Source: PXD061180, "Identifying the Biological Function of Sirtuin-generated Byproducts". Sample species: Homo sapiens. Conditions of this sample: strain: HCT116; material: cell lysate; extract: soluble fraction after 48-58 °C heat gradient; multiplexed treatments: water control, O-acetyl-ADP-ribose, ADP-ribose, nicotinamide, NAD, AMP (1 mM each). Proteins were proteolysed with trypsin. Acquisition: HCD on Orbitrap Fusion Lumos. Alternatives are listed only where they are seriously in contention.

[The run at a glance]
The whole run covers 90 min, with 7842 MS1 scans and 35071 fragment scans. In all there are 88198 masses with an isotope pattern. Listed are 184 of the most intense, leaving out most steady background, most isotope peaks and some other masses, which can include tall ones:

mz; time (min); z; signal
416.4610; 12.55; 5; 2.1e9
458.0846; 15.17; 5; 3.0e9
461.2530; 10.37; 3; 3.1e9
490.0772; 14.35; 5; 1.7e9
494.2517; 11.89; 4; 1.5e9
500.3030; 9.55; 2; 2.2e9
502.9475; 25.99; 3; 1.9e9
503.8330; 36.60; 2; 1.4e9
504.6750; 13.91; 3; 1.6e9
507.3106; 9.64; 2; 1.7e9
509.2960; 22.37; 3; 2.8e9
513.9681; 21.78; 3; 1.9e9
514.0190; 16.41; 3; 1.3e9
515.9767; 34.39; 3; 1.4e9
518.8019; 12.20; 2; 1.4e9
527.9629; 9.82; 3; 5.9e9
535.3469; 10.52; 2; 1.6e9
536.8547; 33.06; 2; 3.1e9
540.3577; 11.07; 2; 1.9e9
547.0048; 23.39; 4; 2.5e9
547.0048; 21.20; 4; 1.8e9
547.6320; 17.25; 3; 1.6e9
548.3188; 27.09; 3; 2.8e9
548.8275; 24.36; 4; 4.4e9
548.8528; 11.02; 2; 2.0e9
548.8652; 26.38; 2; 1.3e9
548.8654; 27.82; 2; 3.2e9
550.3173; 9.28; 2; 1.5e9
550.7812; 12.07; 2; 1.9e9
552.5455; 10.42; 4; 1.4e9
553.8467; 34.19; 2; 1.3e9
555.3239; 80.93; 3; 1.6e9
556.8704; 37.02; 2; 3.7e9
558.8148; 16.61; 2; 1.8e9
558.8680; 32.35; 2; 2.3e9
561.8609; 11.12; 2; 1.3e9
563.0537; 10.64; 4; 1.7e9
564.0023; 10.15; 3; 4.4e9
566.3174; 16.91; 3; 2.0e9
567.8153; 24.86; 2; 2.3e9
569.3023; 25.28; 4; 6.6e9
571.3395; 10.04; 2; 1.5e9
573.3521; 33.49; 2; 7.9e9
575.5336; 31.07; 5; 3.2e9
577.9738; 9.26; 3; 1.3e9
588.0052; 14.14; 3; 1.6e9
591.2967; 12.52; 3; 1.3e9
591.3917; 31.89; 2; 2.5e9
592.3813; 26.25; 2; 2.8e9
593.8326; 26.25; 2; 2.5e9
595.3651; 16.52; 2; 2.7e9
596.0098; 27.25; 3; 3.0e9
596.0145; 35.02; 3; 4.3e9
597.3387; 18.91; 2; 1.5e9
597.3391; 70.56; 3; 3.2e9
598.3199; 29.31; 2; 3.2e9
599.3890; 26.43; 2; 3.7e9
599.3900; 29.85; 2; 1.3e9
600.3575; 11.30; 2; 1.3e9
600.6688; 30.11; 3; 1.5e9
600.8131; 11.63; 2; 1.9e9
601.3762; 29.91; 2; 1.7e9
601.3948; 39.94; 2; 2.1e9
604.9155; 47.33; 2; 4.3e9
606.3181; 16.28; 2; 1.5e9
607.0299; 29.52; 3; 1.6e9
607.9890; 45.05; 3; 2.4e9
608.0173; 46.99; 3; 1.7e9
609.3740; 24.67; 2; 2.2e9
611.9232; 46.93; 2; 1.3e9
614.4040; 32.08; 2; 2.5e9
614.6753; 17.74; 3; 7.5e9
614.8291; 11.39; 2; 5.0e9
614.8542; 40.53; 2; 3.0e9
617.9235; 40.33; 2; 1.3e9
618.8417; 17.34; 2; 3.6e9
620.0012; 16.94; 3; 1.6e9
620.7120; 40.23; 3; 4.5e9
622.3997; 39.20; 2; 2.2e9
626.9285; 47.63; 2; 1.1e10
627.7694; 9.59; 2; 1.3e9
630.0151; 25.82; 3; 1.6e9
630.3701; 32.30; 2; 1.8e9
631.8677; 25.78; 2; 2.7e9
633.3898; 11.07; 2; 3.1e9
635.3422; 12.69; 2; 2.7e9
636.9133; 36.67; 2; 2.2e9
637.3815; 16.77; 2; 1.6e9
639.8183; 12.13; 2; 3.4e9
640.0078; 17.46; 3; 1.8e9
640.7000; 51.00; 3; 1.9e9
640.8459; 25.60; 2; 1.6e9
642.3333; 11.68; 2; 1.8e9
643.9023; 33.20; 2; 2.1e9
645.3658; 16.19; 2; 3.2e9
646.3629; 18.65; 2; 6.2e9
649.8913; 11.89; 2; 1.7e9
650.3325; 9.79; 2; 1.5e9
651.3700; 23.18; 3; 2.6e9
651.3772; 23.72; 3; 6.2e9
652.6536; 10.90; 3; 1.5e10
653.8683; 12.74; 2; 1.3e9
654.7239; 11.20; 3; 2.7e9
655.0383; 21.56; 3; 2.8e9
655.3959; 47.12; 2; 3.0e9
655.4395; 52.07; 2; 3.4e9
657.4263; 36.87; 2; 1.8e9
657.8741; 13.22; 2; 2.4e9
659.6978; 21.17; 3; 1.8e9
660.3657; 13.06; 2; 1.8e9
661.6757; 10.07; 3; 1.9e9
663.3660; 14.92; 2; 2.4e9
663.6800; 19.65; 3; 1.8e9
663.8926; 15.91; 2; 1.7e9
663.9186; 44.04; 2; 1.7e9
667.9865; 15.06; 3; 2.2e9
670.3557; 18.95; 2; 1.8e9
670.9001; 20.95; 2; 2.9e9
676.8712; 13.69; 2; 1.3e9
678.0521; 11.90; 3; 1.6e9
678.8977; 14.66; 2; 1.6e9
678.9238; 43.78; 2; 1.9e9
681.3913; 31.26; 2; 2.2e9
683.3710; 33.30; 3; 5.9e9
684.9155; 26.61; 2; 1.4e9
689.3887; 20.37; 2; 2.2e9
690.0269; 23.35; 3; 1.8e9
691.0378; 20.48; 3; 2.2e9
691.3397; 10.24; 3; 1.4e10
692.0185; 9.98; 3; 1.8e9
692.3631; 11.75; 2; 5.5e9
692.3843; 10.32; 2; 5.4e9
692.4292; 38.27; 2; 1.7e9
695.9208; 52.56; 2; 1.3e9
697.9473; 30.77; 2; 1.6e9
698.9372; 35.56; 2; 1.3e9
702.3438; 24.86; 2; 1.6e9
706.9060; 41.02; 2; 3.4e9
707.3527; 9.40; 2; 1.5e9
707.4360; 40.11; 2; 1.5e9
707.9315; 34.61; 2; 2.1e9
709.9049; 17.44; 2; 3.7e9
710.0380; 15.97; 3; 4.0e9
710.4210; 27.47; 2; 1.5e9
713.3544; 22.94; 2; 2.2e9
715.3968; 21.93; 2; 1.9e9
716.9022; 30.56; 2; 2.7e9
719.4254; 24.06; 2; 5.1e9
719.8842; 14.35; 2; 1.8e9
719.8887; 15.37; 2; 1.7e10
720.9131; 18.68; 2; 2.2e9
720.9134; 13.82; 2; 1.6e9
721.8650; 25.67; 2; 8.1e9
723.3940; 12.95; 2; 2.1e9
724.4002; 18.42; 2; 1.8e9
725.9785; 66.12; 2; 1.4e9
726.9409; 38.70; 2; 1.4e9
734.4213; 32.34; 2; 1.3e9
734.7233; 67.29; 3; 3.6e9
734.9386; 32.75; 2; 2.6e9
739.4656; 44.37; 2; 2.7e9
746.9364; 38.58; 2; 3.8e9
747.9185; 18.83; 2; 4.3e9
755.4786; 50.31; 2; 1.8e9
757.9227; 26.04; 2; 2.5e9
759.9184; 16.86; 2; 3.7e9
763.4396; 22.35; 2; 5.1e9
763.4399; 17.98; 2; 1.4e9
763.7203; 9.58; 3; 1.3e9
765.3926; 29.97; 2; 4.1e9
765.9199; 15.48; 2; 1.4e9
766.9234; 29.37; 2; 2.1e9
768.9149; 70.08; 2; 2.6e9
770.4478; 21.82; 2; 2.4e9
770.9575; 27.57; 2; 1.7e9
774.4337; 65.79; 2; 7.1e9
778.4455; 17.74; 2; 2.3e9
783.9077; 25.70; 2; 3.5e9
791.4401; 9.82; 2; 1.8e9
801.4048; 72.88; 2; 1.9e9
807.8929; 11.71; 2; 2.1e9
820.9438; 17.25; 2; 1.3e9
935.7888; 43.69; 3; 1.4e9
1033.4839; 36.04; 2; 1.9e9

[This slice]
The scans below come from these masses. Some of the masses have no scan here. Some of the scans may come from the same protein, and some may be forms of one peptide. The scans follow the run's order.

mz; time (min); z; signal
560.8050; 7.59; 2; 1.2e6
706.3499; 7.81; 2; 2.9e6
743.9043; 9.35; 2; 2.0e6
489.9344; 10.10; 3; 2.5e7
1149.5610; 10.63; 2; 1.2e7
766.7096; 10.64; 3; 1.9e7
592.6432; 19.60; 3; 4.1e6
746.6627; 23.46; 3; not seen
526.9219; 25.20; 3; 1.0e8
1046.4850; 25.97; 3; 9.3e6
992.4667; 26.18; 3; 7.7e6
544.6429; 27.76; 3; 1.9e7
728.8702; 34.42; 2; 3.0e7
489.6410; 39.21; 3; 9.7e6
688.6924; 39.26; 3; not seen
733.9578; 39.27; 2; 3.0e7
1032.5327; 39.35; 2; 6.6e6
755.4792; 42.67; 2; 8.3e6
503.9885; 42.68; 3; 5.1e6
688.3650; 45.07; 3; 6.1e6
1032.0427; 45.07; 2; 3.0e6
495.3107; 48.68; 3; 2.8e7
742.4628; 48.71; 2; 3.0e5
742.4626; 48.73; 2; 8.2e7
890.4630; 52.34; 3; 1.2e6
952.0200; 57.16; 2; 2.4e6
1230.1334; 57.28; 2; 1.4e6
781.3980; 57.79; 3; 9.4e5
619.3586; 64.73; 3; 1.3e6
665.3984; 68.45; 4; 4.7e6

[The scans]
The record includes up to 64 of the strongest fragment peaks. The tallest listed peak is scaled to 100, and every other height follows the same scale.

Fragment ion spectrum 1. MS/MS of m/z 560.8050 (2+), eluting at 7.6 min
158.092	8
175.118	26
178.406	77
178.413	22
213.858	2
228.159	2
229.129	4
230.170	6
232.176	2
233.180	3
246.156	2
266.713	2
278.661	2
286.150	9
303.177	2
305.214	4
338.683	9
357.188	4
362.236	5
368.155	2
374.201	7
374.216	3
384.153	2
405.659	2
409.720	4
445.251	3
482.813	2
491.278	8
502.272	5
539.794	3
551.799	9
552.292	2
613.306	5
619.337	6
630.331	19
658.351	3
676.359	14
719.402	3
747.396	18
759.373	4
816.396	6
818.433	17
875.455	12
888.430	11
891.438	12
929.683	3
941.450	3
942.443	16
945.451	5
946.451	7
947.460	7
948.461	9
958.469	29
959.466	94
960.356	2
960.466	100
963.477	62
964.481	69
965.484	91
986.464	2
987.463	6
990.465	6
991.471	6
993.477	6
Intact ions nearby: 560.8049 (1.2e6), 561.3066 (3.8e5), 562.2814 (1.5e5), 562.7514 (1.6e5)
Assignments: y1 +R (175.118), y2 +A (246.156), y3 +G (303.177), y4 +A (374.216), y5 +A (445.251), y6 +G (502.272), y7 +Q (630.331), y8 +E (759.373), b1 +[+304.2071]-G (362.236), b2 +E (491.278), b3 +Q (619.337), b4 +G (676.359), b5 +A (747.396), b6 +A (818.433), b7 +G (875.455), y1-NH3 (158.092), y2-NH3 (229.129), y3-NH3 (286.150), y4-NH3 (357.188), y7-NH3 (613.306), b4-H2O (658.351), a5 (719.402), parent-H2O++ (551.799), parent-NH3++ (552.292), cleaved tag (305.214)
Peptide: [+304.2071]-GEQGAAGAR 0.99

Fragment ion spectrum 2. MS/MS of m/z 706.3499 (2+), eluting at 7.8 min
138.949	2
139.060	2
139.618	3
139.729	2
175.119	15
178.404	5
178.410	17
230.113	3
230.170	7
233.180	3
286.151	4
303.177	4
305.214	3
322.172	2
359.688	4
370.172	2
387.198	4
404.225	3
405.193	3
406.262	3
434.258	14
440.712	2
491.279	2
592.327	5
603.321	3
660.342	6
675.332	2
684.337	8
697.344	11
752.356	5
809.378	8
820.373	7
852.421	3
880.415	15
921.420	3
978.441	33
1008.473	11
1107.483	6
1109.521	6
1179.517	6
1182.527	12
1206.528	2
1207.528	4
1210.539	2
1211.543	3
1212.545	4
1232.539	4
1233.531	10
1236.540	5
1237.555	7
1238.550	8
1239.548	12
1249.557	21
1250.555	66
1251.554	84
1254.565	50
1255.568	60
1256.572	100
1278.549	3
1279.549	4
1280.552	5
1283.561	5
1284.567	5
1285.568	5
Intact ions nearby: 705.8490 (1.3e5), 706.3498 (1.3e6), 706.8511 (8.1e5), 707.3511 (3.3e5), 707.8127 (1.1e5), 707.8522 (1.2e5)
Assignments: y1 +R (175.119), y2 +Q (303.177), y3 +T (404.225), y5 +AQ (603.321), y6 +G (660.342), y7 +C[+57.0215] (820.373), y8 +T (921.420), y9 +G (978.441), b1 +[+304.2071]-E (434.258), b2 +G (491.279), b3 +T (592.327), b4 +C[+57.0215] (752.356), b5 +G (809.378), b6 +A (880.415), b7 +Q (1008.473), b8 +T (1109.521), y2-NH3 (286.151), y3-NH3 (387.198), a1 (406.262), a6 (852.421), parent-H2O++ (697.344), cleaved tag (305.214)
Peptide: [+304.2071]-EGTC[+57.0215]GAQTQR 0.99

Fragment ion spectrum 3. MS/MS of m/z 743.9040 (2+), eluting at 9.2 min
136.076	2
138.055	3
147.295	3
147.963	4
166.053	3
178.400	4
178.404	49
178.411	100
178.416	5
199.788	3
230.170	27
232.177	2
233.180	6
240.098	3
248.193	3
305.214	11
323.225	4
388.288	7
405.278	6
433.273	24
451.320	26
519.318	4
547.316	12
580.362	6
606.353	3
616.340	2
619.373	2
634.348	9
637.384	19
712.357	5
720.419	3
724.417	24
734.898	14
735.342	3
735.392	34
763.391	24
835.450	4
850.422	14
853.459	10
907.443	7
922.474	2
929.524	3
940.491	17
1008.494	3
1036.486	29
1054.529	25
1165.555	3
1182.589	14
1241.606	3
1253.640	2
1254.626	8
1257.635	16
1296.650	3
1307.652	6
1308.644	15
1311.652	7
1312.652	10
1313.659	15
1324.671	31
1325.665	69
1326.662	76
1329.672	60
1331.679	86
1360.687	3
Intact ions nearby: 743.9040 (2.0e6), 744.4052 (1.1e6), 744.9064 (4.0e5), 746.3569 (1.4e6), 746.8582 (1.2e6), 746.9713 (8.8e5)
Assignments: y1 +K[+304.2071] (451.320), y2 +E (580.362), y3 +G (637.384), y4 +S (724.417), y5 +E (853.459), y6 +S (940.491), y7 +N (1054.529), b1 +[+304.2071]-Q (433.273), b2 +N (547.316), b3 +S (634.348), b4 +E (763.391), b5 +S (850.422), b6 +G (907.443), b7 +E (1036.486), y3-H2O (619.373), y5-H2O (835.450), y6-H2O (922.474), b3-H2O (616.340), a1 (405.278), a2 (519.318), a3 (606.353), a7 (1008.494), parent-H2O++ (734.898), parent-NH3++ (735.392), cleaved tag (305.214)
Peptide: [+304.2071]-QNSESGEK[+304.2071] 0.99

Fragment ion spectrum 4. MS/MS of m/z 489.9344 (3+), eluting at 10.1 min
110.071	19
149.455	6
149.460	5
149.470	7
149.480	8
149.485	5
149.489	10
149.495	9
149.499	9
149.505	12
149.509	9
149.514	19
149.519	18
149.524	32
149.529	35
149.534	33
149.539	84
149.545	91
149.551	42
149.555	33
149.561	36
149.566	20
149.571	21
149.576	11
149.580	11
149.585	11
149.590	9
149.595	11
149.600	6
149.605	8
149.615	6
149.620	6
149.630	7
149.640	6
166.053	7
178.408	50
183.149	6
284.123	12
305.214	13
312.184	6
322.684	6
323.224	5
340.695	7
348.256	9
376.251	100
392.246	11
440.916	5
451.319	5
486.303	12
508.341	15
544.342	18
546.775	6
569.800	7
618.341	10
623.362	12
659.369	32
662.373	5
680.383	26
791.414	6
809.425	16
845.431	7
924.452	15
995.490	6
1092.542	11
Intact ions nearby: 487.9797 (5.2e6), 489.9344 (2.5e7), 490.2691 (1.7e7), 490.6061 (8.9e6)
Assignments: y4 (486.303), y5 +H (623.362), y5++ (312.184), y6 +G (680.383), y6++ (340.695), y7 +E (809.425), y8 +D (924.452), y9 +A (995.490), y10 +P (1092.542), y10++ (546.775), b1 +[+304.2071]-A (376.251), b3 +PA (544.342), b4 +D (659.369), b6 +EG (845.431), b8++ +HR (569.800), y6-H2O (662.373), y7-H2O (791.414), a1 (348.256), internal-PAD (284.123), immonium H (110.071), cleaved tag (305.214)
Peptide: [+304.2071]-APADEGHRPLT 0.99

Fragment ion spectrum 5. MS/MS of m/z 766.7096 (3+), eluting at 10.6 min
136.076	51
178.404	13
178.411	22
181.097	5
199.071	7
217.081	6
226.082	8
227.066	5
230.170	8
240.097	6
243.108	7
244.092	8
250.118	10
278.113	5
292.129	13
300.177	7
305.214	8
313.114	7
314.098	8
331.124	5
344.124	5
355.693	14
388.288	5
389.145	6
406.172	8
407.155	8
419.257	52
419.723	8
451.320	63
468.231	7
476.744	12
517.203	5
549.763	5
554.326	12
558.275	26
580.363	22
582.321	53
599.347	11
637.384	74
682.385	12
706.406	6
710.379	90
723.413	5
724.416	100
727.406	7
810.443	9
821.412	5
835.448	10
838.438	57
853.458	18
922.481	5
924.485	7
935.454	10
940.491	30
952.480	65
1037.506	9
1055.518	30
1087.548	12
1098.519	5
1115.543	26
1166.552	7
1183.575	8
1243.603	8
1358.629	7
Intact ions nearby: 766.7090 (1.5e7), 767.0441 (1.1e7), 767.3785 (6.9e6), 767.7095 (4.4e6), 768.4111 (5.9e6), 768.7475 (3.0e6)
Compared with scan 3, the neutral mass is about 811.31 Da heavier. Recurring here: that scan's y1, y2, y3, y4, y5 and y6. Shifted by that mass: that scan's b2 to 1358.629 (b8 here).
Assignments: y1 +K[+304.2071] (451.320), y2 +E (580.363), y3 +G (637.384), y4 +S (724.416), y5 +E (853.458), y6 +S (940.491), y7 +N[+0.9840] (1055.518), y8 +Q (1183.575), b1 +[+304.2071]-N (419.257), b2 +Y (582.321), b3 +Q (710.379), b4 +Q (838.438), b5 +N (952.480), b6 +Y (1115.543), b7 +Q (1243.603), b8 +N[+0.9840] (1358.629), y4-H2O (706.406), y5-H2O (835.448), y6-H2O (922.481), y7-H2O (1037.506), y8-NH3 (1166.552), b4-NH3 (821.412), b5-NH3 (935.454), b6-NH3 (1098.519), a2 (554.326), a3 (682.385), a4 (810.443), a5 (924.485), a6 (1087.548), internal-SE-H2O (199.071), internal-SE (217.081), internal-QN (243.108), internal-QN[+0.9840] (244.092), internal-NY-CO (250.118), internal-NY (278.113), internal-YQ (292.129), internal-QN[+0.9840]S-H2O (313.114), internal-QN[+0.9840]S (331.124), internal-QNY (406.172), internal-YQN[+0.9840] (407.155), immonium Y (136.076), cleaved tag (305.214)
Peptide: [+304.2071]-NYQQNYQN[+0.9840]SESGEK[+304.2071] 0.99

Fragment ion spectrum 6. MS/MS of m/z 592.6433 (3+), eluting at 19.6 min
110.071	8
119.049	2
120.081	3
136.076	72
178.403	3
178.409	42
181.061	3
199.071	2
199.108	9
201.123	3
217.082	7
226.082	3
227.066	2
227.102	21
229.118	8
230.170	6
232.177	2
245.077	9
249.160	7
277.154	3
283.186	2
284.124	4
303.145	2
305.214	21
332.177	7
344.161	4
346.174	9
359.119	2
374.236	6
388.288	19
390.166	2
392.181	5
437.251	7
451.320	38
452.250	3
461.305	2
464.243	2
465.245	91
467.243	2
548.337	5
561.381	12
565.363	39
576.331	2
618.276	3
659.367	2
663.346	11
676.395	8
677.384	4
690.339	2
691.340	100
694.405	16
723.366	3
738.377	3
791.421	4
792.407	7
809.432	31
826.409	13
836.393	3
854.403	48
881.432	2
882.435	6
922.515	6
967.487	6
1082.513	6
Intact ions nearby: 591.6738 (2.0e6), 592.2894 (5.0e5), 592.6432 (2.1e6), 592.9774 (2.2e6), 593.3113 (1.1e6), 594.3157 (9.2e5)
Assignments: y1 +K[+304.2071] (451.320), y2 +N (565.363), y2++ (283.186), y3 +E (694.405), y4 +D (809.432), y5 +L (922.515), b1 +[+304.2071]-C[+57.0215] (465.245), b3 +PE (691.340), b4 +Y (854.403), b5 +L (967.487), b6 +D (1082.513), y2-NH3 (548.337), y3-H2O (676.395), y3-NH3 (677.384), y4-H2O (791.421), y4-NH3 (792.407), b4-H2O (836.393), a1 (437.251), a3 (663.346), a4 (826.409), internal-PE-CO (199.108), internal-LD-CO (201.123), internal-DE-CO (217.082), internal-DE-H2O (227.066), internal-PE (227.102), internal-LD (229.118), internal-DE (245.077), internal-YL-CO (249.160), internal-YL (277.154), internal-DEN (359.119), internal-PEY (390.166), internal-YLD (392.181), internal-PEYLD (618.276), immonium Y (136.076), cleaved tag (305.214)
Peptide: [+304.2071]-C[+57.0215]PEYLDENK[+304.2071] 0.99

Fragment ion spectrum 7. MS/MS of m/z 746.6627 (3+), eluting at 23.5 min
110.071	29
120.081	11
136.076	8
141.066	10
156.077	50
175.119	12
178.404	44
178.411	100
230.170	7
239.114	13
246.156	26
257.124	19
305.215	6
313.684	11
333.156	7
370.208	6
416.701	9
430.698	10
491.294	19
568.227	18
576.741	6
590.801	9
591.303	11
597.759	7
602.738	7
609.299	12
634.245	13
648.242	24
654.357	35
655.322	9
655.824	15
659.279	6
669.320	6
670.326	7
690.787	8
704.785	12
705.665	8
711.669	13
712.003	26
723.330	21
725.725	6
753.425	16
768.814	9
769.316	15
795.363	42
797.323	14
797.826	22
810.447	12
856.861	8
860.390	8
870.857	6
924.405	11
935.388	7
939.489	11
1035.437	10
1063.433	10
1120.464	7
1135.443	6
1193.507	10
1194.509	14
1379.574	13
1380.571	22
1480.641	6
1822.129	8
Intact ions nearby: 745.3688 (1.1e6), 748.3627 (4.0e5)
Assignments: y1 +H (156.077), y2 +T (257.124), y3 +L (370.208), b3 +[+304.2071]-EC[+57.0215]E (723.330), b4 +H (860.390), b4++ (430.698), b6 +C[+57.0215]D (1135.443), b6++ (568.227), b7++ +C[+57.0215] (648.242), b8++ +L (704.785), b9++ +Q (768.814), b10++ +G (797.323), b11++ +F (870.857), y2-H2O (239.114), internal-QGF (333.156), immonium H (110.071), immonium F (120.081), cleaved tag (305.215), b9++ 13C (769.316), b10++ 13C (797.826)
Peptide: [+304.2071]-EC[+57.0215]EHC[+57.0215]DC[+57.0215]LQGFQLTH 0.99

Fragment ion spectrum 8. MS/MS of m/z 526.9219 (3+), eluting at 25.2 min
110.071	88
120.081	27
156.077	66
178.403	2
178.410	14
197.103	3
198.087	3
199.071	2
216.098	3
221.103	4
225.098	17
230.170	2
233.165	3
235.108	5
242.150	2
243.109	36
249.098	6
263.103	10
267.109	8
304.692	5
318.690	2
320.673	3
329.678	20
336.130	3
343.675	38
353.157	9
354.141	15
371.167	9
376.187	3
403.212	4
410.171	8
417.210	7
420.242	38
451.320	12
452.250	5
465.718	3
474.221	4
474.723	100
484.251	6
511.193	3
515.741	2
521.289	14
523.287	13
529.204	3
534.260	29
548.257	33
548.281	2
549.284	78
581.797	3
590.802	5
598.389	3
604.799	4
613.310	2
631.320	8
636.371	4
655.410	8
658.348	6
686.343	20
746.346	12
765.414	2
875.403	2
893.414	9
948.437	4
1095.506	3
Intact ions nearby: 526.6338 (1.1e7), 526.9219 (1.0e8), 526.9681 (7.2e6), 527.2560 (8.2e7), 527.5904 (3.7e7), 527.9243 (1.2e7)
Assignments: y1 +H (156.077), y2 +S (243.109), y3 +Q (371.167), y4 +I (484.251), y5 +F (631.320), y6 +D (746.346), y7 +F (893.414), y8++ +H (515.741), b1 +[+304.2071]-D (420.242), b2 +E (549.284), b3 +H (686.343), b3++ (343.675), b4++ +F (417.210), b5 +D (948.437), b5++ (474.723), b6 +F (1095.506), b6++ (548.257), b7++ +I (604.799), y2-H2O (225.098), y3-H2O (353.157), y3-NH3 (354.141), y5-H2O (613.310), y7-H2O (875.403), b5-H2O++ (465.718), a2 (521.289), a3 (658.348), internal-QS-H2O (198.087), internal-QS (216.098), internal-FD-CO (235.108), internal-IQ (242.150), internal-EH-H2O (249.098), internal-FD (263.103), internal-EH (267.109), internal-DFI (376.187), internal-FDF (410.171), internal-EHFD (529.204), immonium H (110.071), immonium F (120.081)
Peptide: [+304.2071]-DEHFDFIQSH 0.99

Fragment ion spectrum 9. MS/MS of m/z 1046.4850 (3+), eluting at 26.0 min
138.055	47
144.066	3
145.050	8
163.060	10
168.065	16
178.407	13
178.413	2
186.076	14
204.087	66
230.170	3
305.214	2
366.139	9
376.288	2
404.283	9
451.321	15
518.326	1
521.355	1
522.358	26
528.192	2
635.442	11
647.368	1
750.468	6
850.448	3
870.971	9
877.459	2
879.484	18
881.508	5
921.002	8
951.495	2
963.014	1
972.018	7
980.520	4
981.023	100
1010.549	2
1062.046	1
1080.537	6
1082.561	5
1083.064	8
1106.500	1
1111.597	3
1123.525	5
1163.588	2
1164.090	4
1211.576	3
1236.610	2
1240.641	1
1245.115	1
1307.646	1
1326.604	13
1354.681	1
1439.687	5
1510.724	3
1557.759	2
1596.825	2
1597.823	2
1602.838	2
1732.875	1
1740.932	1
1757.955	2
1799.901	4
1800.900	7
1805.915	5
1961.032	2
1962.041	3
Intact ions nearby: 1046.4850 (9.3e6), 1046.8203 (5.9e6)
Assignments: y1 +K[+304.2071] (451.321), y2 +A (522.358), y3 +I (635.442), y4 +D (750.468), y5 +M (881.508), y6 +E (1010.549), y7 +T (1111.597), y8 +E (1240.641), y9 +N (1354.681), b1 +[+304.2071]-V (404.283), b2 +N (518.326), b3 +E (647.368), b5 +TE (877.459), b7 +MD (1123.525), b8 +I (1236.610), b9 +A (1307.646), b7-NH3 (1106.500), a1 (376.288), oxonium HexNAc fragment (138.055), oxonium HexNAc fragment (144.066), oxonium HexNAc-2H2O (168.065), oxonium HexNAc-H2O (186.076), oxonium HexNAc (204.087), oxonium HexHexNAc (366.139), oxonium Hex2HexNAc (528.192), Y0++ (879.484), Y1++ (981.023), Y2++ (1082.561), Y3++ (1163.588), Y0 (1757.955), Y1 (1961.032), cleaved tag (305.214), Y2++ 13C (1083.064), Y3++ 13C (1164.090), Y1 13C (1962.041)
Peptide: [+304.2071]-VN[+1378.4757]ETEMDIAK[+304.2071] selected as M+1 0.90

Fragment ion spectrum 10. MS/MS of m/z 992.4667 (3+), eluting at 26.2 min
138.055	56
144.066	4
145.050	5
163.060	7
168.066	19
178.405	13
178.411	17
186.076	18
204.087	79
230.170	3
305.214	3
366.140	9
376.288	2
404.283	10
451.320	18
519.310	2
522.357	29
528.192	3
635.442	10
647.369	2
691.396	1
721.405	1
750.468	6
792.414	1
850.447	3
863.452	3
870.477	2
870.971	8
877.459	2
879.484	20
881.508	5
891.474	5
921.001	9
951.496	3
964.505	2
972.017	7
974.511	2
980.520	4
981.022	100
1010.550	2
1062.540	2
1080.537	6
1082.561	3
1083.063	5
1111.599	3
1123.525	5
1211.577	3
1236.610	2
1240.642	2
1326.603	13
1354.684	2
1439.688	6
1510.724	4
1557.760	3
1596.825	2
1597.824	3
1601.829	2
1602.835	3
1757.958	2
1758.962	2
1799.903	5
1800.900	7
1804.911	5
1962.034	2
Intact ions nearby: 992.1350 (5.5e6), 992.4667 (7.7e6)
Assignments: y1 +K[+304.2071] (451.320), y2 +A (522.357), y3 +I (635.442), y4 +D (750.468), y5 +M (881.508), y6 +E (1010.550), y7 +T (1111.599), y8 +E (1240.642), y9 +N (1354.684), b1 +[+304.2071]-V (404.283), b3 +NE (647.369), b5 +TE (877.459), b7 +MD (1123.525), b8 +I (1236.610), a1 (376.288), oxonium HexNAc fragment (138.055), oxonium HexNAc fragment (144.066), oxonium HexNAc-2H2O (168.066), oxonium HexNAc-H2O (186.076), oxonium HexNAc (204.087), oxonium HexHexNAc (366.140), oxonium Hex2HexNAc (528.192), Y0++ (879.484), Y1++ (981.022), Y2++ (1082.561), Y0 (1757.958), cleaved tag (305.214), Y2++ 13C (1083.063), Y0 13C (1758.962)
Peptide: [+304.2071]-VN[+1216.4229]ETEMDIAK[+304.2071] selected as M+1 0.90

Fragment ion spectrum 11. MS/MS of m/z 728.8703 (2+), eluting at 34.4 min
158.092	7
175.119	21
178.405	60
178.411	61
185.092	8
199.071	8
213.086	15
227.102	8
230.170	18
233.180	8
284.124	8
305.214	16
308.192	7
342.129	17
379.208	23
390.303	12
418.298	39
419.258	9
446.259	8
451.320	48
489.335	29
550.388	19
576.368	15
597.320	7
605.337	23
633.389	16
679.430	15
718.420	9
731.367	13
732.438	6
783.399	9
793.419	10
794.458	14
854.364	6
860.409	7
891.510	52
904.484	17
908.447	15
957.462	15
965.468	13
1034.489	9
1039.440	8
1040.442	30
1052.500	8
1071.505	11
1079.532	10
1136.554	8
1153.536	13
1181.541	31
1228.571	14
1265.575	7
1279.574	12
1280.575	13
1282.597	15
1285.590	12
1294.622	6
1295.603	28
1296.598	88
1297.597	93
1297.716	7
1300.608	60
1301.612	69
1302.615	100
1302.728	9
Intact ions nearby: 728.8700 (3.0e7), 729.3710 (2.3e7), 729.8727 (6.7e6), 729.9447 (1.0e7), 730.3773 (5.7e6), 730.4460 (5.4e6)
Assignments: y1 +R (175.119), y3 +GF (379.208), y8 (1039.440), b1 +[+304.2071]-L (418.298), b3 +WQ (732.438), y1-NH3 (158.092), a1 (390.303), cleaved tag (305.214)
Peptide: [+304.2071]-LWQC[+57.0215]GEGFR 0.90
Looks chimeric with: [+304.2071]-LASGC[+57.0215]DGSEIPDEVK[+304.2071], charge 3, m/z 729.05; its peaks: y1 (451.320), b2 (489.335), y2 (550.388), b3 (576.368), b4 (633.389), y3 (679.430), b5 (793.419), y4 (794.458), y5 (891.510), b6 (908.447), b7 (965.468), b8 (1052.500), b9 (1181.541), b10 (1294.622)

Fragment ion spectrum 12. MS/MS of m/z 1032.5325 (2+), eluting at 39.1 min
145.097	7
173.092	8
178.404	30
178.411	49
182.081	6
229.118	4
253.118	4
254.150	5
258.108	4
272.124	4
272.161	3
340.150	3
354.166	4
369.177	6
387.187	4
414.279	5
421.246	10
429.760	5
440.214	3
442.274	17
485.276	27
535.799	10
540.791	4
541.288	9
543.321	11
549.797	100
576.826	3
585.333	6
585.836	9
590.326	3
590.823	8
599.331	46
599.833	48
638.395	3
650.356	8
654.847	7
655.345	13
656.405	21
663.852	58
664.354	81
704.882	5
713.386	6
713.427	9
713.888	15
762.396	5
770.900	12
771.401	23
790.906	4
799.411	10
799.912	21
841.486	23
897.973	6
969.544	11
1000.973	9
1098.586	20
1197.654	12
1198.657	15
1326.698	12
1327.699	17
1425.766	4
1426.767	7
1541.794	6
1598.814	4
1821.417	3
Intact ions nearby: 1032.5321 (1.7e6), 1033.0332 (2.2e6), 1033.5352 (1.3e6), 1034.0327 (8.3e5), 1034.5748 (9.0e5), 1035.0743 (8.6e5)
Assignments: y1 +Y (182.081), y2 +A (253.118), y3 +T (354.166), b1 +[+304.2071]-H (442.274), b2 +T (543.321), b3 +L (656.405), b4 +G (713.427), b5 +Q (841.486), b6 +Q (969.544), b7 +E (1098.586), b8 +V (1197.654), b8++ (599.331), b9 +E (1326.698), b9++ (663.852), b10 +V (1425.766), b10++ (713.386), b11++ +D (770.900), b12++ +G (799.411), b3-H2O (638.395), b8-H2O++ (590.326), b8-NH3++ (590.823), b9-H2O++ (654.847), b9-NH3++ (655.345), a1 (414.279), internal-TLG-H2O (254.150), internal-VDG (272.124), internal-TLG (272.161), internal-DGLT (387.187), b8++ 13C (599.833), b9++ 13C (664.354), b8 13C (1198.657), b9 13C (1327.699), b10 13C (1426.767)
Peptide: [+304.2071]-HTLGQQEVEVDGLTAY 0.99

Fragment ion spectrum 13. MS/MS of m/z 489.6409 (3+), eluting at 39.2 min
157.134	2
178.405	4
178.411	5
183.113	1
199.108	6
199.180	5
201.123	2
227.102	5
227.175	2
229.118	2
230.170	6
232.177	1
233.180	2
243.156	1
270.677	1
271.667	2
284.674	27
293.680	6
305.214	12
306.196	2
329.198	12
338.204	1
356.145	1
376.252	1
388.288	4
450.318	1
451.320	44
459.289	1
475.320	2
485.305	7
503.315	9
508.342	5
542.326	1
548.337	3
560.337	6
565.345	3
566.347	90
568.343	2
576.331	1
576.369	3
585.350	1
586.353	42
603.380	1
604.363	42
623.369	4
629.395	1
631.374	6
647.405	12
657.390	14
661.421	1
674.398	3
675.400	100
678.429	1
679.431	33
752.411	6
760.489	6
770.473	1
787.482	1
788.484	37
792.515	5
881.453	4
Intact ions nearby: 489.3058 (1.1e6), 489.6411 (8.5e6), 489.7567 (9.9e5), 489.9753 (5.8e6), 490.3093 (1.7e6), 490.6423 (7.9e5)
Assignments: y1 +K[+304.2071] (451.320), y2 +D (566.347), y3 +L (679.431), y4 +L (792.515), b2 +[+304.2071]-PT (503.315), b3 +T (604.363), b4 +A (675.400), b5 +L (788.484), y2-H2O (548.337), y3-H2O (661.421), b2-H2O (485.305), b3-H2O (586.353), b4-H2O (657.390), b5-H2O (770.473), a2 (475.320), a3 (576.369), a4 (647.405), a5 (760.489), internal-LL-CO (199.180), internal-LD-CO (201.123), internal-LL (227.175), internal-LD (229.118), cleaved tag (305.214)
Peptide: [+304.2071]-PTTALLDK[+304.2071] 0.90

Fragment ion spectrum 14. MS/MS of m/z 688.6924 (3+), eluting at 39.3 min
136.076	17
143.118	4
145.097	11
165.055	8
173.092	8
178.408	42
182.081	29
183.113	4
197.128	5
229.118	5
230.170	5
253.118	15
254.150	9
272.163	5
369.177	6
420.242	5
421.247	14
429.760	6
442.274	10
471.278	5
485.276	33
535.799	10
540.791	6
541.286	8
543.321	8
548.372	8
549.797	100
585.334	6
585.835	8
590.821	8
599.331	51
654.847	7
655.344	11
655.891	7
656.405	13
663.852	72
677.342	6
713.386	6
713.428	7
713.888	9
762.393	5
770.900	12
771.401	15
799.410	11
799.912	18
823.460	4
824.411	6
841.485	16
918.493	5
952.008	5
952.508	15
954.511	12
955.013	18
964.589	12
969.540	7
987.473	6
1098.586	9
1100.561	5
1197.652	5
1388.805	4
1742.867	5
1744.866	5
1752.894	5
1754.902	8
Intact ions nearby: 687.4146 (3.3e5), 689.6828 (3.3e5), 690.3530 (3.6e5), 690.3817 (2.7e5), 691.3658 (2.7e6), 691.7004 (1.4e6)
The same neutral mass as scan 12, in a different charge state and at about the same time. Recurring here: scan 12's b8, b8++, b9++, b10++, b11++, b12++, y1 and y2.
Assignments: y1 +Y (182.081), y2 +A (253.118), b1 +[+304.2071]-H (442.274), b2 +T (543.321), b2++ (272.163), b3 +L (656.405), b4 +G (713.428), b5 +Q (841.485), b5++ (421.247), b6 +Q (969.540), b6++ (485.276), b7 +E (1098.586), b7++ (549.797), b8 +V (1197.652), b8++ (599.331), b9++ +E (663.852), b10++ +V (713.386), b11++ +D (770.900), b12++ +G (799.410), b7-H2O++ (540.791), b7-NH3++ (541.286), b8-NH3++ (590.821), b9-H2O++ (654.847), b9-NH3++ (655.344), b11-NH3++ (762.393), internal-TA-CO (145.097), internal-TA (173.092), internal-EV (229.118), immonium Y (136.076), b10++ 13C (713.888), b11++ 13C (771.401), b12++ 13C (799.912)
Peptide: [+304.2071]-HTLGQQEVEVDGLTAY 0.99

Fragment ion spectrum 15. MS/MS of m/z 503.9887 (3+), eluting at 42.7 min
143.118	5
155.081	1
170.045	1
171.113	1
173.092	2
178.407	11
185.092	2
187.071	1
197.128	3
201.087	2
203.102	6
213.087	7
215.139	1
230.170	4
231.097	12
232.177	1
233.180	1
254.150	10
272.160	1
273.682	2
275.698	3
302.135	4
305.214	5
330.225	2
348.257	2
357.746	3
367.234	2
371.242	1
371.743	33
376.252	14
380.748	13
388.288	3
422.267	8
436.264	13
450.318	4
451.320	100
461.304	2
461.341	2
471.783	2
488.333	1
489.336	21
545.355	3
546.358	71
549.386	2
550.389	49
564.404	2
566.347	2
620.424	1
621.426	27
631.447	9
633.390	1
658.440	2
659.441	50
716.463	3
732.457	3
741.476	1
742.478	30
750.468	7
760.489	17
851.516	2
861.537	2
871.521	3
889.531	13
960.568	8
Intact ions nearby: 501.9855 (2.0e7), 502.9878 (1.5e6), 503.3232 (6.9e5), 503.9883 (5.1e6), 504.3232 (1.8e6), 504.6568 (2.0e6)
Assignments: y1 +K[+304.2071] (451.320), y2 +V (550.389), y2++ (275.698), y3 +A (621.426), y4 +E (750.468), y5 +T (851.516), b1 +[+304.2071]-A (376.252), b2 +L (489.336), b3 +G (546.358), b4 +L (659.441), b5 +T (760.489), b6 +E (889.531), b7 +A (960.568), y4-H2O (732.457), b5-H2O (742.478), b6-H2O (871.521), a1 (348.257), a2 (461.341), a4 (631.447), a6 (861.537), internal-LG-CO (143.118), internal-LG (171.113), internal-EA-CO (173.092), internal-LT-H2O (197.128), internal-EA (201.087), internal-TE-CO (203.102), internal-TE-H2O (213.087), internal-LT (215.139), internal-TE (231.097), internal-GLT-H2O (254.150), internal-GLT (272.160), internal-TEA (302.135), cleaved tag (305.214)
Peptide: [+304.2071]-ALGLTEAVK[+304.2071] 0.99

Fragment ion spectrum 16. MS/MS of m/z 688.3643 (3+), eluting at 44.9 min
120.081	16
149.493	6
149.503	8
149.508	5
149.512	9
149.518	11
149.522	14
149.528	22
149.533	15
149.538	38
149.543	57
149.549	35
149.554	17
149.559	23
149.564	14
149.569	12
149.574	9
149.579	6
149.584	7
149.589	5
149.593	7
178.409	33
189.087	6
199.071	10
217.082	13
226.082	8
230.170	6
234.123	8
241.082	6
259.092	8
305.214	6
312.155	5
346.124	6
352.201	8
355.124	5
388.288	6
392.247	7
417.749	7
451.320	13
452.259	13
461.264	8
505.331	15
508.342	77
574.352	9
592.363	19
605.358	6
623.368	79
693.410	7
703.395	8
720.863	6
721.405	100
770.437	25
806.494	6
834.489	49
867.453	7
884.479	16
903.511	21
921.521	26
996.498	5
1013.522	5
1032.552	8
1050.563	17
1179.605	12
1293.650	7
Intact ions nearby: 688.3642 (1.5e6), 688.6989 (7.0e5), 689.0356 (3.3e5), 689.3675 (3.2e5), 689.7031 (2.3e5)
Assignments: y1 +K[+304.2071] (451.320), y2 +G (508.342), y3 +D (623.368), y4 +F (770.437), y5 +N (884.479), y6 +E (1013.522), b1 +[+304.2071]-S (392.247), b2 +L (505.331), b3 +S (592.363), b4 +E (721.405), b5 +L (834.489), b6 +S (921.521), b7 +E (1050.563), b8 +E (1179.605), b9 +N (1293.650), y3-H2O (605.358), y5-NH3 (867.453), y6-NH3 (996.498), b3-H2O (574.352), b4-H2O (703.395), b6-H2O (903.511), b7-H2O (1032.552), a4 (693.410), a5 (806.494), internal-SE-CO (189.087), internal-SE-H2O (199.071), internal-SE (217.082), internal-EE-H2O (241.082), internal-EE (259.092), internal-SEE (346.124), immonium F (120.081), cleaved tag (305.214)
Peptide: [+304.2071]-SLSELSEENFDGK[+304.2071] 0.99

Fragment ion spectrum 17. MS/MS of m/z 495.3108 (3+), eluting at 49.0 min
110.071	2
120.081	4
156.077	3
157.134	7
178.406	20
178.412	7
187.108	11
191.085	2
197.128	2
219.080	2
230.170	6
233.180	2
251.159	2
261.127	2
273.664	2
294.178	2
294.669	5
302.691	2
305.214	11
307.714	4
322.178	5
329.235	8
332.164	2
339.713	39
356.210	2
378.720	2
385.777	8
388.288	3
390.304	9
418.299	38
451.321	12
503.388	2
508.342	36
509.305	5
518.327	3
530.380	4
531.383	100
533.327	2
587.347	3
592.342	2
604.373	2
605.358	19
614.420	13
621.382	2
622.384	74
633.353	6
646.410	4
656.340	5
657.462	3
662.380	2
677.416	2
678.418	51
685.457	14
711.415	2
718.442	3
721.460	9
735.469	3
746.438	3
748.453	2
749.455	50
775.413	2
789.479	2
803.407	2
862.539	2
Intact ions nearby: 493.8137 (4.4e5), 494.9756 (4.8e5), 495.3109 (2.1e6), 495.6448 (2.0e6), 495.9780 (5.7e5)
Assignments: y1 +K[+304.2071] (451.321), y2 +G (508.342), y3 +N (622.384), y4 +I (735.469), y7+++ +LM[+15.9949]A (356.210), b1 +[+304.2071]-I (418.299), b2 +L (531.383), b3 +M[+15.9949] (678.418), b4 +A (749.455), b5 +I (862.539), y3-H2O (604.373), y3-NH3 (605.358), y4-NH3 (718.442), y5-NH3 (789.479), b3-CH4SO (614.420), b4-CH4SO (685.457), a1 (390.304), a2 (503.388), a4 (721.460), internal-M[+15.9949]A-CO (191.085), internal-M[+15.9949]A (219.080), internal-LM[+15.9949] (261.127), internal-LM[+15.9949]A (332.164), cleaved tag (305.214)
Peptide: [+304.2071]-ILM[+15.9949]AINGK[+304.2071] 0.99

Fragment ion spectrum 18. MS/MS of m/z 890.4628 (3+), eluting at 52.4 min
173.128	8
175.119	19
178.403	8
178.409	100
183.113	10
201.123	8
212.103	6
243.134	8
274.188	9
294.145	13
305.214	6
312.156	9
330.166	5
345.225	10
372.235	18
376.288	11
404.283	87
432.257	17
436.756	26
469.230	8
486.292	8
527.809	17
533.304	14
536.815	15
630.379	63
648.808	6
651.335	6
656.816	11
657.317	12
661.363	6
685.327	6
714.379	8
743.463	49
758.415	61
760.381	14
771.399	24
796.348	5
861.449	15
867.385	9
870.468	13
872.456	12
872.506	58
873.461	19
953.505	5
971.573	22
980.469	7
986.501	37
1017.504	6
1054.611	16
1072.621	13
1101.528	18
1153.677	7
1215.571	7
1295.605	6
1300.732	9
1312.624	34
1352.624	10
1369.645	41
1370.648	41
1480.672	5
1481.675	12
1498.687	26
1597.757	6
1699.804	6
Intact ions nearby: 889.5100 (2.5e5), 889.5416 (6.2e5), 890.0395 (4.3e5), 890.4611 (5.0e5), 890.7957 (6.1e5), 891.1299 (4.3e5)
Assignments: y1 +R (175.119), y2 +V (274.188), y3 +A (345.225), y4 +S (432.257), y5 +T (533.304), y6 +Q (661.363), y7 +P (758.415), y8 +N (872.456), y9 +N (986.501), y10 +N[+0.9840] (1101.528), y11 +N (1215.571), y12 +P (1312.624), y12++ (656.816), y13 +G (1369.645), y13++ (685.327), y14 +E (1498.687), y15 +V (1597.757), b1 +[+304.2071]-V (404.283), b3 +PE (630.379), b4 +I (743.463), b5 +E (872.506), b6 +V (971.573), b7 +T (1072.621), b9 +VE (1300.732), y12-NH3 (1295.605), y13-NH3 (1352.624), y14-H2O (1480.672), b7-H2O (1054.611), b8-H2O (1153.677), a1 (376.288), internal-VT-CO (173.128), internal-VT-H2O (183.113), internal-VT (201.123), internal-PN (212.103), internal-EI (243.134), internal-EVT-H2O (312.156), internal-EVT (330.166), internal-PEIE (469.230), cleaved tag (305.214), y12++ 13C (657.317), y13 13C (1370.648)
Peptide: [+304.2071]-VPEIEVTVEGPNN[+0.9840]NNPQTSAVR 0.98

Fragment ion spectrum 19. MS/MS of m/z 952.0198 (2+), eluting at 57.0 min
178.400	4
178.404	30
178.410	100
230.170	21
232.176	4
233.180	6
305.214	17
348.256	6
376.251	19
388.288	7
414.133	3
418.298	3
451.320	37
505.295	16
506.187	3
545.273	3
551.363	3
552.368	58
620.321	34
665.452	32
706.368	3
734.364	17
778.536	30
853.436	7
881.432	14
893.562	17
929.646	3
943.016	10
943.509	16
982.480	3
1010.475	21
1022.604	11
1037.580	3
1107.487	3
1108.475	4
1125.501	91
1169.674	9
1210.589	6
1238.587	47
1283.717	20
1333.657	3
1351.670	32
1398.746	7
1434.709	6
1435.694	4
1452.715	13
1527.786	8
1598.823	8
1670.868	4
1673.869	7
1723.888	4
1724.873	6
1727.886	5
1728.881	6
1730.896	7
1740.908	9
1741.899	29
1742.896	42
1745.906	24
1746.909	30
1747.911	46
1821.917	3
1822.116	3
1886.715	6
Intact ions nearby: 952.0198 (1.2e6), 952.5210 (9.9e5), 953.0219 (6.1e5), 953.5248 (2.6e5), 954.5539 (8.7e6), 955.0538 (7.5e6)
Assignments: y1 +K[+304.2071] (451.320), y2 +T (552.368), y3 +I (665.452), y4 +I (778.536), y5 +D (893.562), y6 +E (1022.604), y7 +F (1169.674), y8 +N (1283.717), y9 +D (1398.746), y10 +E (1527.786), b1 +[+304.2071]-A (376.251), b2 +E (505.295), b3 +D (620.321), b4 +N (734.364), b5 +F (881.432), b6 +E (1010.475), b7 +D (1125.501), b8 +I (1238.587), b9 +I (1351.670), b10 +T (1452.715), b7-H2O (1107.487), b7-NH3 (1108.475), b9-H2O (1333.657), b10-H2O (1434.709), b10-NH3 (1435.694), a1 (348.256), a4 (706.368), a5 (853.436), a6 (982.480), a8 (1210.589), parent-H2O++ (943.016), parent-NH3++ (943.509), internal-EDNF (506.187), cleaved tag (305.214)
Peptide: [+304.2071]-AEDNFEDIITK[+304.2071] 0.99

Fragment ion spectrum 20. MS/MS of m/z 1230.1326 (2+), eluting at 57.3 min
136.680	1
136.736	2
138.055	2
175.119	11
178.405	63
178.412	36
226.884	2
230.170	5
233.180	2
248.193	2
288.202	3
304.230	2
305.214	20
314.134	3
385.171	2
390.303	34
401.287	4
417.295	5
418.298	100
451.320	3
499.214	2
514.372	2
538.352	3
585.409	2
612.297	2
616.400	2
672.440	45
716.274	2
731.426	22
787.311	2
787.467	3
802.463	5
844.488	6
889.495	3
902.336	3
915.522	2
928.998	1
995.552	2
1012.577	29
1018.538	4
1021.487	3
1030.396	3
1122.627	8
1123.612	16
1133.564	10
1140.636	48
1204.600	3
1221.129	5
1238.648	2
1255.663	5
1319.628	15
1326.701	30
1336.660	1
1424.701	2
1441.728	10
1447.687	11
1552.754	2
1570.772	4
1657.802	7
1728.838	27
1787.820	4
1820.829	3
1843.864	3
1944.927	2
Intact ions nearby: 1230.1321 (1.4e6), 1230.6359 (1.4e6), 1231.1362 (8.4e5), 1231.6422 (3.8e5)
Assignments: y1 +R (175.119), y2 +L (288.202), y3 +L (401.287), y4 +I (514.372), y5 +A (585.409), y6 +S (672.440), y7 +D (787.467), y8 +G (844.488), y9 +A (915.522), y10 +P (1012.577), y11 +Q (1140.636), y12 +D (1255.663), y13 +A (1326.701), y14 +D (1441.728), y15 +E (1570.772), y16 +S (1657.802), y17 +A (1728.838), y18 +D (1843.864), y19 +T (1944.927), y20++ +P (1021.487), b1 +[+304.2071]-L (418.298), b3 +PT (616.400), b4 +D (731.426), b5 +A (802.463), b6 +S (889.495), b7 +E (1018.538), b8 +D (1133.564), b9 +A (1204.600), b10 +D (1319.628), b11 +Q (1447.687), b15 (1787.820), y10-NH3 (995.552), y11-H2O (1122.627), y11-NH3 (1123.612), y14-NH3 (1424.701), y15-H2O (1552.754), a1 (390.303), parent-H2O++ (1221.129), internal-PTD (314.134), internal-PTDA (385.171), internal-PAGDSA (499.214), cleaved tag (305.214)
Peptide: [+304.2071]-LPTDASEDADQPAGDSAILLR 0.99

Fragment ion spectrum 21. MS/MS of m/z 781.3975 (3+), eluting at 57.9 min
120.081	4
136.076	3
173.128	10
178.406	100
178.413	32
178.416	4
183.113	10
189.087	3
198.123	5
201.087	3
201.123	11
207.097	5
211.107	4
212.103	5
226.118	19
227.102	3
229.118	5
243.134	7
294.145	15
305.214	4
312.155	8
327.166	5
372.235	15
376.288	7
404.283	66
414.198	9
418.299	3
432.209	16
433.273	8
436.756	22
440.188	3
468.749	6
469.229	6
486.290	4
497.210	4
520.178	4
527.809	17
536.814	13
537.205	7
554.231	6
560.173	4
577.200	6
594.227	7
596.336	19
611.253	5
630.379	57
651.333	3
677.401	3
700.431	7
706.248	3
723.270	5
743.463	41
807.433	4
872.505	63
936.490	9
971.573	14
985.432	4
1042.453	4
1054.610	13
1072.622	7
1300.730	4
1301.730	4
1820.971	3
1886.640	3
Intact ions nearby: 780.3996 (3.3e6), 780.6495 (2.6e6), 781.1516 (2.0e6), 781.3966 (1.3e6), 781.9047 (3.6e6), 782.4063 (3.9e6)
Compared with scan 18, the neutral mass is about 327.20 Da lighter. The peaks in common include scan 18's b1, b3, b4, b5, b6, b7 and b9. Moved by the same mass: that scan's y12 to 985.432 (y9 here), y13 to 1042.453 (y10 here).
Assignments: y2 +TS (207.097), y4 +PQ (432.209), y9 (985.432), y10 +G (1042.453), b1 +[+304.2071]-V (404.283), b3 +PE (630.379), b4 +I (743.463), b5 +E (872.505), b6 +V (971.573), b7 +T (1072.622), b9 +VE (1300.730), y2-H2O (189.087), y4-H2O (414.198), b7-H2O (1054.610), a1 (376.288), internal-VT-CO (173.128), internal-VT-H2O (183.113), internal-PQ-CO (198.123), internal-VT (201.123), internal-EV-H2O (211.107), internal-PN (212.103), internal-PQ (226.118), internal-PE (227.102), internal-EV (229.118), internal-EI (243.134), internal-PQT (327.166), internal-PNNN (440.188), internal-PEIE (469.229), internal-PNNNN (554.231), cleaved tag (305.214), b9 13C (1301.730)
Peptide: [+304.2071]-VPEIEVTVEGPNNNNPQTS 0.99

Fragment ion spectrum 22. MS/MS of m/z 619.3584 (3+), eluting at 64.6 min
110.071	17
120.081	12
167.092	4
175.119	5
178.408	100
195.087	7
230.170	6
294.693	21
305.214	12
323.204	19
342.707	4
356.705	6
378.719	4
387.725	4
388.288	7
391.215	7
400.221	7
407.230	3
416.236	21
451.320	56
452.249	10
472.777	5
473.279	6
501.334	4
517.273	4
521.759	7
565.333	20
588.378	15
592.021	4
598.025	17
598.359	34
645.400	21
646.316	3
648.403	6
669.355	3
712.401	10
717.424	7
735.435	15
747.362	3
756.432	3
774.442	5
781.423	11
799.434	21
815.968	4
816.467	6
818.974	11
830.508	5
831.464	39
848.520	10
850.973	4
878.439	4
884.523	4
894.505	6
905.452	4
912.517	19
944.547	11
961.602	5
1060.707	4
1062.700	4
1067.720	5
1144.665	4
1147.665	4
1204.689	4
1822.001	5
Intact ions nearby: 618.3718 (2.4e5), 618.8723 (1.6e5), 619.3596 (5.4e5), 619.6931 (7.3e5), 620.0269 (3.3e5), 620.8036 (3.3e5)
Assignments: y1 +K[+304.2071] (451.320), y2 +H (588.378), y2++ (294.693), y3 +G (645.400), y3++ (323.204), y4 +E (774.442), y4++ (387.725), y5 +G (831.464), y5++ (416.236), y6 +I (944.547), y6++ (472.777), y8 +SL (1144.665), b1 +[+304.2071]-M[+15.9949] (452.249), b2 +L (565.333), b3 +F (712.401), b4 +S (799.434), b5 +L (912.517), y4-H2O (756.432), y4-H2O++ (378.719), y5-H2O++ (407.230), b2-CH4SO (501.334), b3-CH4SO (648.403), b4-CH4SO (735.435), b4-H2O (781.423), b5-CH4SO (848.520), b5-H2O (894.505), b6-CH4SO (961.602), b8-CH4SO (1147.665), b9-CH4SO (1204.689), a5 (884.523), parent-CH4SO+++ (598.025), internal-GH-CO (167.092), internal-GH (195.087), immonium H (110.071), immonium F (120.081), cleaved tag (305.214), y6++ 13C (473.279), parent-CH4SO+++ 13C (598.359)
Peptide: [+304.2071]-M[+15.9949]LFSLIGEGHK[+304.2071] 0.99

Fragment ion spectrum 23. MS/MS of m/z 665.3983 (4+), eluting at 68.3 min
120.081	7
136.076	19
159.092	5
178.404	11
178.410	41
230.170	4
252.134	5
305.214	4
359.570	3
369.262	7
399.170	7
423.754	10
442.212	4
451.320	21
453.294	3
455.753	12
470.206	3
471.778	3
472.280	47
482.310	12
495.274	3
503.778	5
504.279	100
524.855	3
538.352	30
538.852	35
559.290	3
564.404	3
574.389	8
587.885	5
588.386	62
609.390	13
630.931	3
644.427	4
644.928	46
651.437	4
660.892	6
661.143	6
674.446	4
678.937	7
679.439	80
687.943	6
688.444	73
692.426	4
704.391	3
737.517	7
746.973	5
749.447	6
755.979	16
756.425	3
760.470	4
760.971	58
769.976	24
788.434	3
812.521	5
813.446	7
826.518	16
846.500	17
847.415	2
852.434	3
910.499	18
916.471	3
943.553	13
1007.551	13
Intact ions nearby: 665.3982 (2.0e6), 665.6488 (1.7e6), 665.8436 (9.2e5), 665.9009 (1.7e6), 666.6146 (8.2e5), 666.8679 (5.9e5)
Assignments: y1 +K[+304.2071] (451.320), y2 +S (538.352), y3 +A (609.390), y4 +M[+15.9949] (756.425), y5 +G (813.446), y6 +P (910.499), y6++ (455.753), y7 +P (1007.551), y7++ (504.279), b1 +[+304.2071]-K[+304.2071] (737.517), b1++ (369.262), b3++ +PE (482.310), b4++ +L (538.852), b5++ +V (588.386), b6++ +I (644.928), b7++ +S (688.444), b8++ +Y (769.976), b9++ +L (826.518), y4-CH4SO (692.426), y5-CH4SO (749.447), y6-CH4SO (846.500), y6-CH4SO++ (423.754), y7-CH4SO (943.553), y7-CH4SO++ (472.280), y7-H2O++ (495.274), b7-H2O++ (679.439), b8-H2O++ (760.971), parent-H2O++++ (660.892), parent-NH3++++ (661.143), internal-PPG (252.134), internal-PPGM[+15.9949] (399.170), internal-PPGM[+15.9949]A (470.206), immonium Y (136.076), cleaved tag (305.214)
Peptide: [+304.2071]-K[+304.2071]PELVISYLPPGM[+15.9949]ASK[+304.2071] 0.99

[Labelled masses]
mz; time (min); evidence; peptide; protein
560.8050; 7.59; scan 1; [+304.2071]-GEQGAAGAR; AMDHD2
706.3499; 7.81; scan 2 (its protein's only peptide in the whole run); [+304.2071]-EGTC[+57.0215]GAQTQR; MDK (rests on one peptide)
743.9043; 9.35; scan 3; [+304.2071]-QNSESGEK[+304.2071]; YBX1
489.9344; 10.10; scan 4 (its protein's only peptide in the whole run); [+304.2071]-APADEGHRPLT; SMIM13 (rests on one peptide)
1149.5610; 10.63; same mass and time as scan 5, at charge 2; [+304.2071]-NYQQNYQN[+0.9840]SESGEK[+304.2071]; YBX1
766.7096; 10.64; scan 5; [+304.2071]-NYQQNYQN[+0.9840]SESGEK[+304.2071]; YBX1
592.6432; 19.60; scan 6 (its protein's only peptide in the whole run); [+304.2071]-C[+57.0215]PEYLDENK[+304.2071]; VPS13A (rests on one peptide)
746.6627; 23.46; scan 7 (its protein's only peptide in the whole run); [+304.2071]-EC[+57.0215]EHC[+57.0215]DC[+57.0215]LQGFQLTH; TUBB6 (rests on one peptide)
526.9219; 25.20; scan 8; [+304.2071]-DEHFDFIQSH; DYNC1LI1
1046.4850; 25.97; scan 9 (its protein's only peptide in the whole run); [+304.2071]-VN[+1378.4757]ETEMDIAK[+304.2071] selected as M+1; CREG1 (rests on one peptide)
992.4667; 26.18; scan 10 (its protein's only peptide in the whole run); [+304.2071]-VN[+1216.4229]ETEMDIAK[+304.2071] selected as M+1; CREG1 (rests on one peptide)
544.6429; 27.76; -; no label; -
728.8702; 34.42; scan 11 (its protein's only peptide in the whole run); [+304.2071]-LWQC[+57.0215]GEGFR; RRP9 (rests on one peptide)
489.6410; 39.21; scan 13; [+304.2071]-PTTALLDK[+304.2071]; -
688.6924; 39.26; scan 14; [+304.2071]-HTLGQQEVEVDGLTAY; AMDHD2
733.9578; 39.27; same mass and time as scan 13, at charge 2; [+304.2071]-PTTALLDK[+304.2071]; -
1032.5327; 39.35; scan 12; [+304.2071]-HTLGQQEVEVDGLTAY; AMDHD2
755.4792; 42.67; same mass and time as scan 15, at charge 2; [+304.2071]-ALGLTEAVK[+304.2071]; GTF2I
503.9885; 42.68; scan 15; [+304.2071]-ALGLTEAVK[+304.2071]; GTF2I
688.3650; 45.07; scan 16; [+304.2071]-SLSELSEENFDGK[+304.2071]; SEC16A
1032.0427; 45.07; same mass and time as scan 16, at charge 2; [+304.2071]-SLSELSEENFDGK[+304.2071]; SEC16A
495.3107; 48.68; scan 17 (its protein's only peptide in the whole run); [+304.2071]-ILM[+15.9949]AINGK[+304.2071]; PGRMC1 (rests on one peptide)
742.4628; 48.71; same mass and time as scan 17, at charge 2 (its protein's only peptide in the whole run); [+304.2071]-ILM[+15.9949]AINGK[+304.2071]; PGRMC1 (rests on one peptide)
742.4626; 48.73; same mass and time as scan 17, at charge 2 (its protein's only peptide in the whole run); [+304.2071]-ILM[+15.9949]AINGK[+304.2071]; PGRMC1 (rests on one peptide)
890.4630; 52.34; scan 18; [+304.2071]-VPEIEVTVEGPNN[+0.9840]NNPQTSAVR; GTF2I
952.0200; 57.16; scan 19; [+304.2071]-AEDNFEDIITK[+304.2071]; DYNC1LI1
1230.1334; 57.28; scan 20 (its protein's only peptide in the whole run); [+304.2071]-LPTDASEDADQPAGDSAILLR; CCDC22 (rests on one peptide)
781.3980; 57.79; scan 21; [+304.2071]-VPEIEVTVEGPNNNNPQTS; GTF2I
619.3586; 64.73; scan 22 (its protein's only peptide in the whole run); [+304.2071]-M[+15.9949]LFSLIGEGHK[+304.2071]; NHLRC2 (rests on one peptide)
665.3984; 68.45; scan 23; [+304.2071]-K[+304.2071]PELVISYLPPGM[+15.9949]ASK[+304.2071]; GTF2I

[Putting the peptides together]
- Scans 1, 12 and 14: 2 peptides of N-acetylglucosamine-6-phosphate deacetylase (AMDHD2, Q9Y303). These scans cover residues 3-11 and 306-321 of its 409 residues.
- Scans 3 and 5: 2 peptides of Y-box-binding protein 1 (YBX1, P67809). These scans cover residues 157-170 of its 324 residues.
- Scans 8 and 19: 2 peptides of Cytoplasmic dynein 1 light intermediate chain 1 (DYNC1LI1, Q9Y6G9). These scans cover residues 261-270 and 345-355 of its 523 residues.
- Scans 15, 18, 21 and 23: 4 peptides of General transcription factor II-I (GTF2I, P78347). These scans cover residues 586-594, 645-660 and 681-702 of its 998 residues.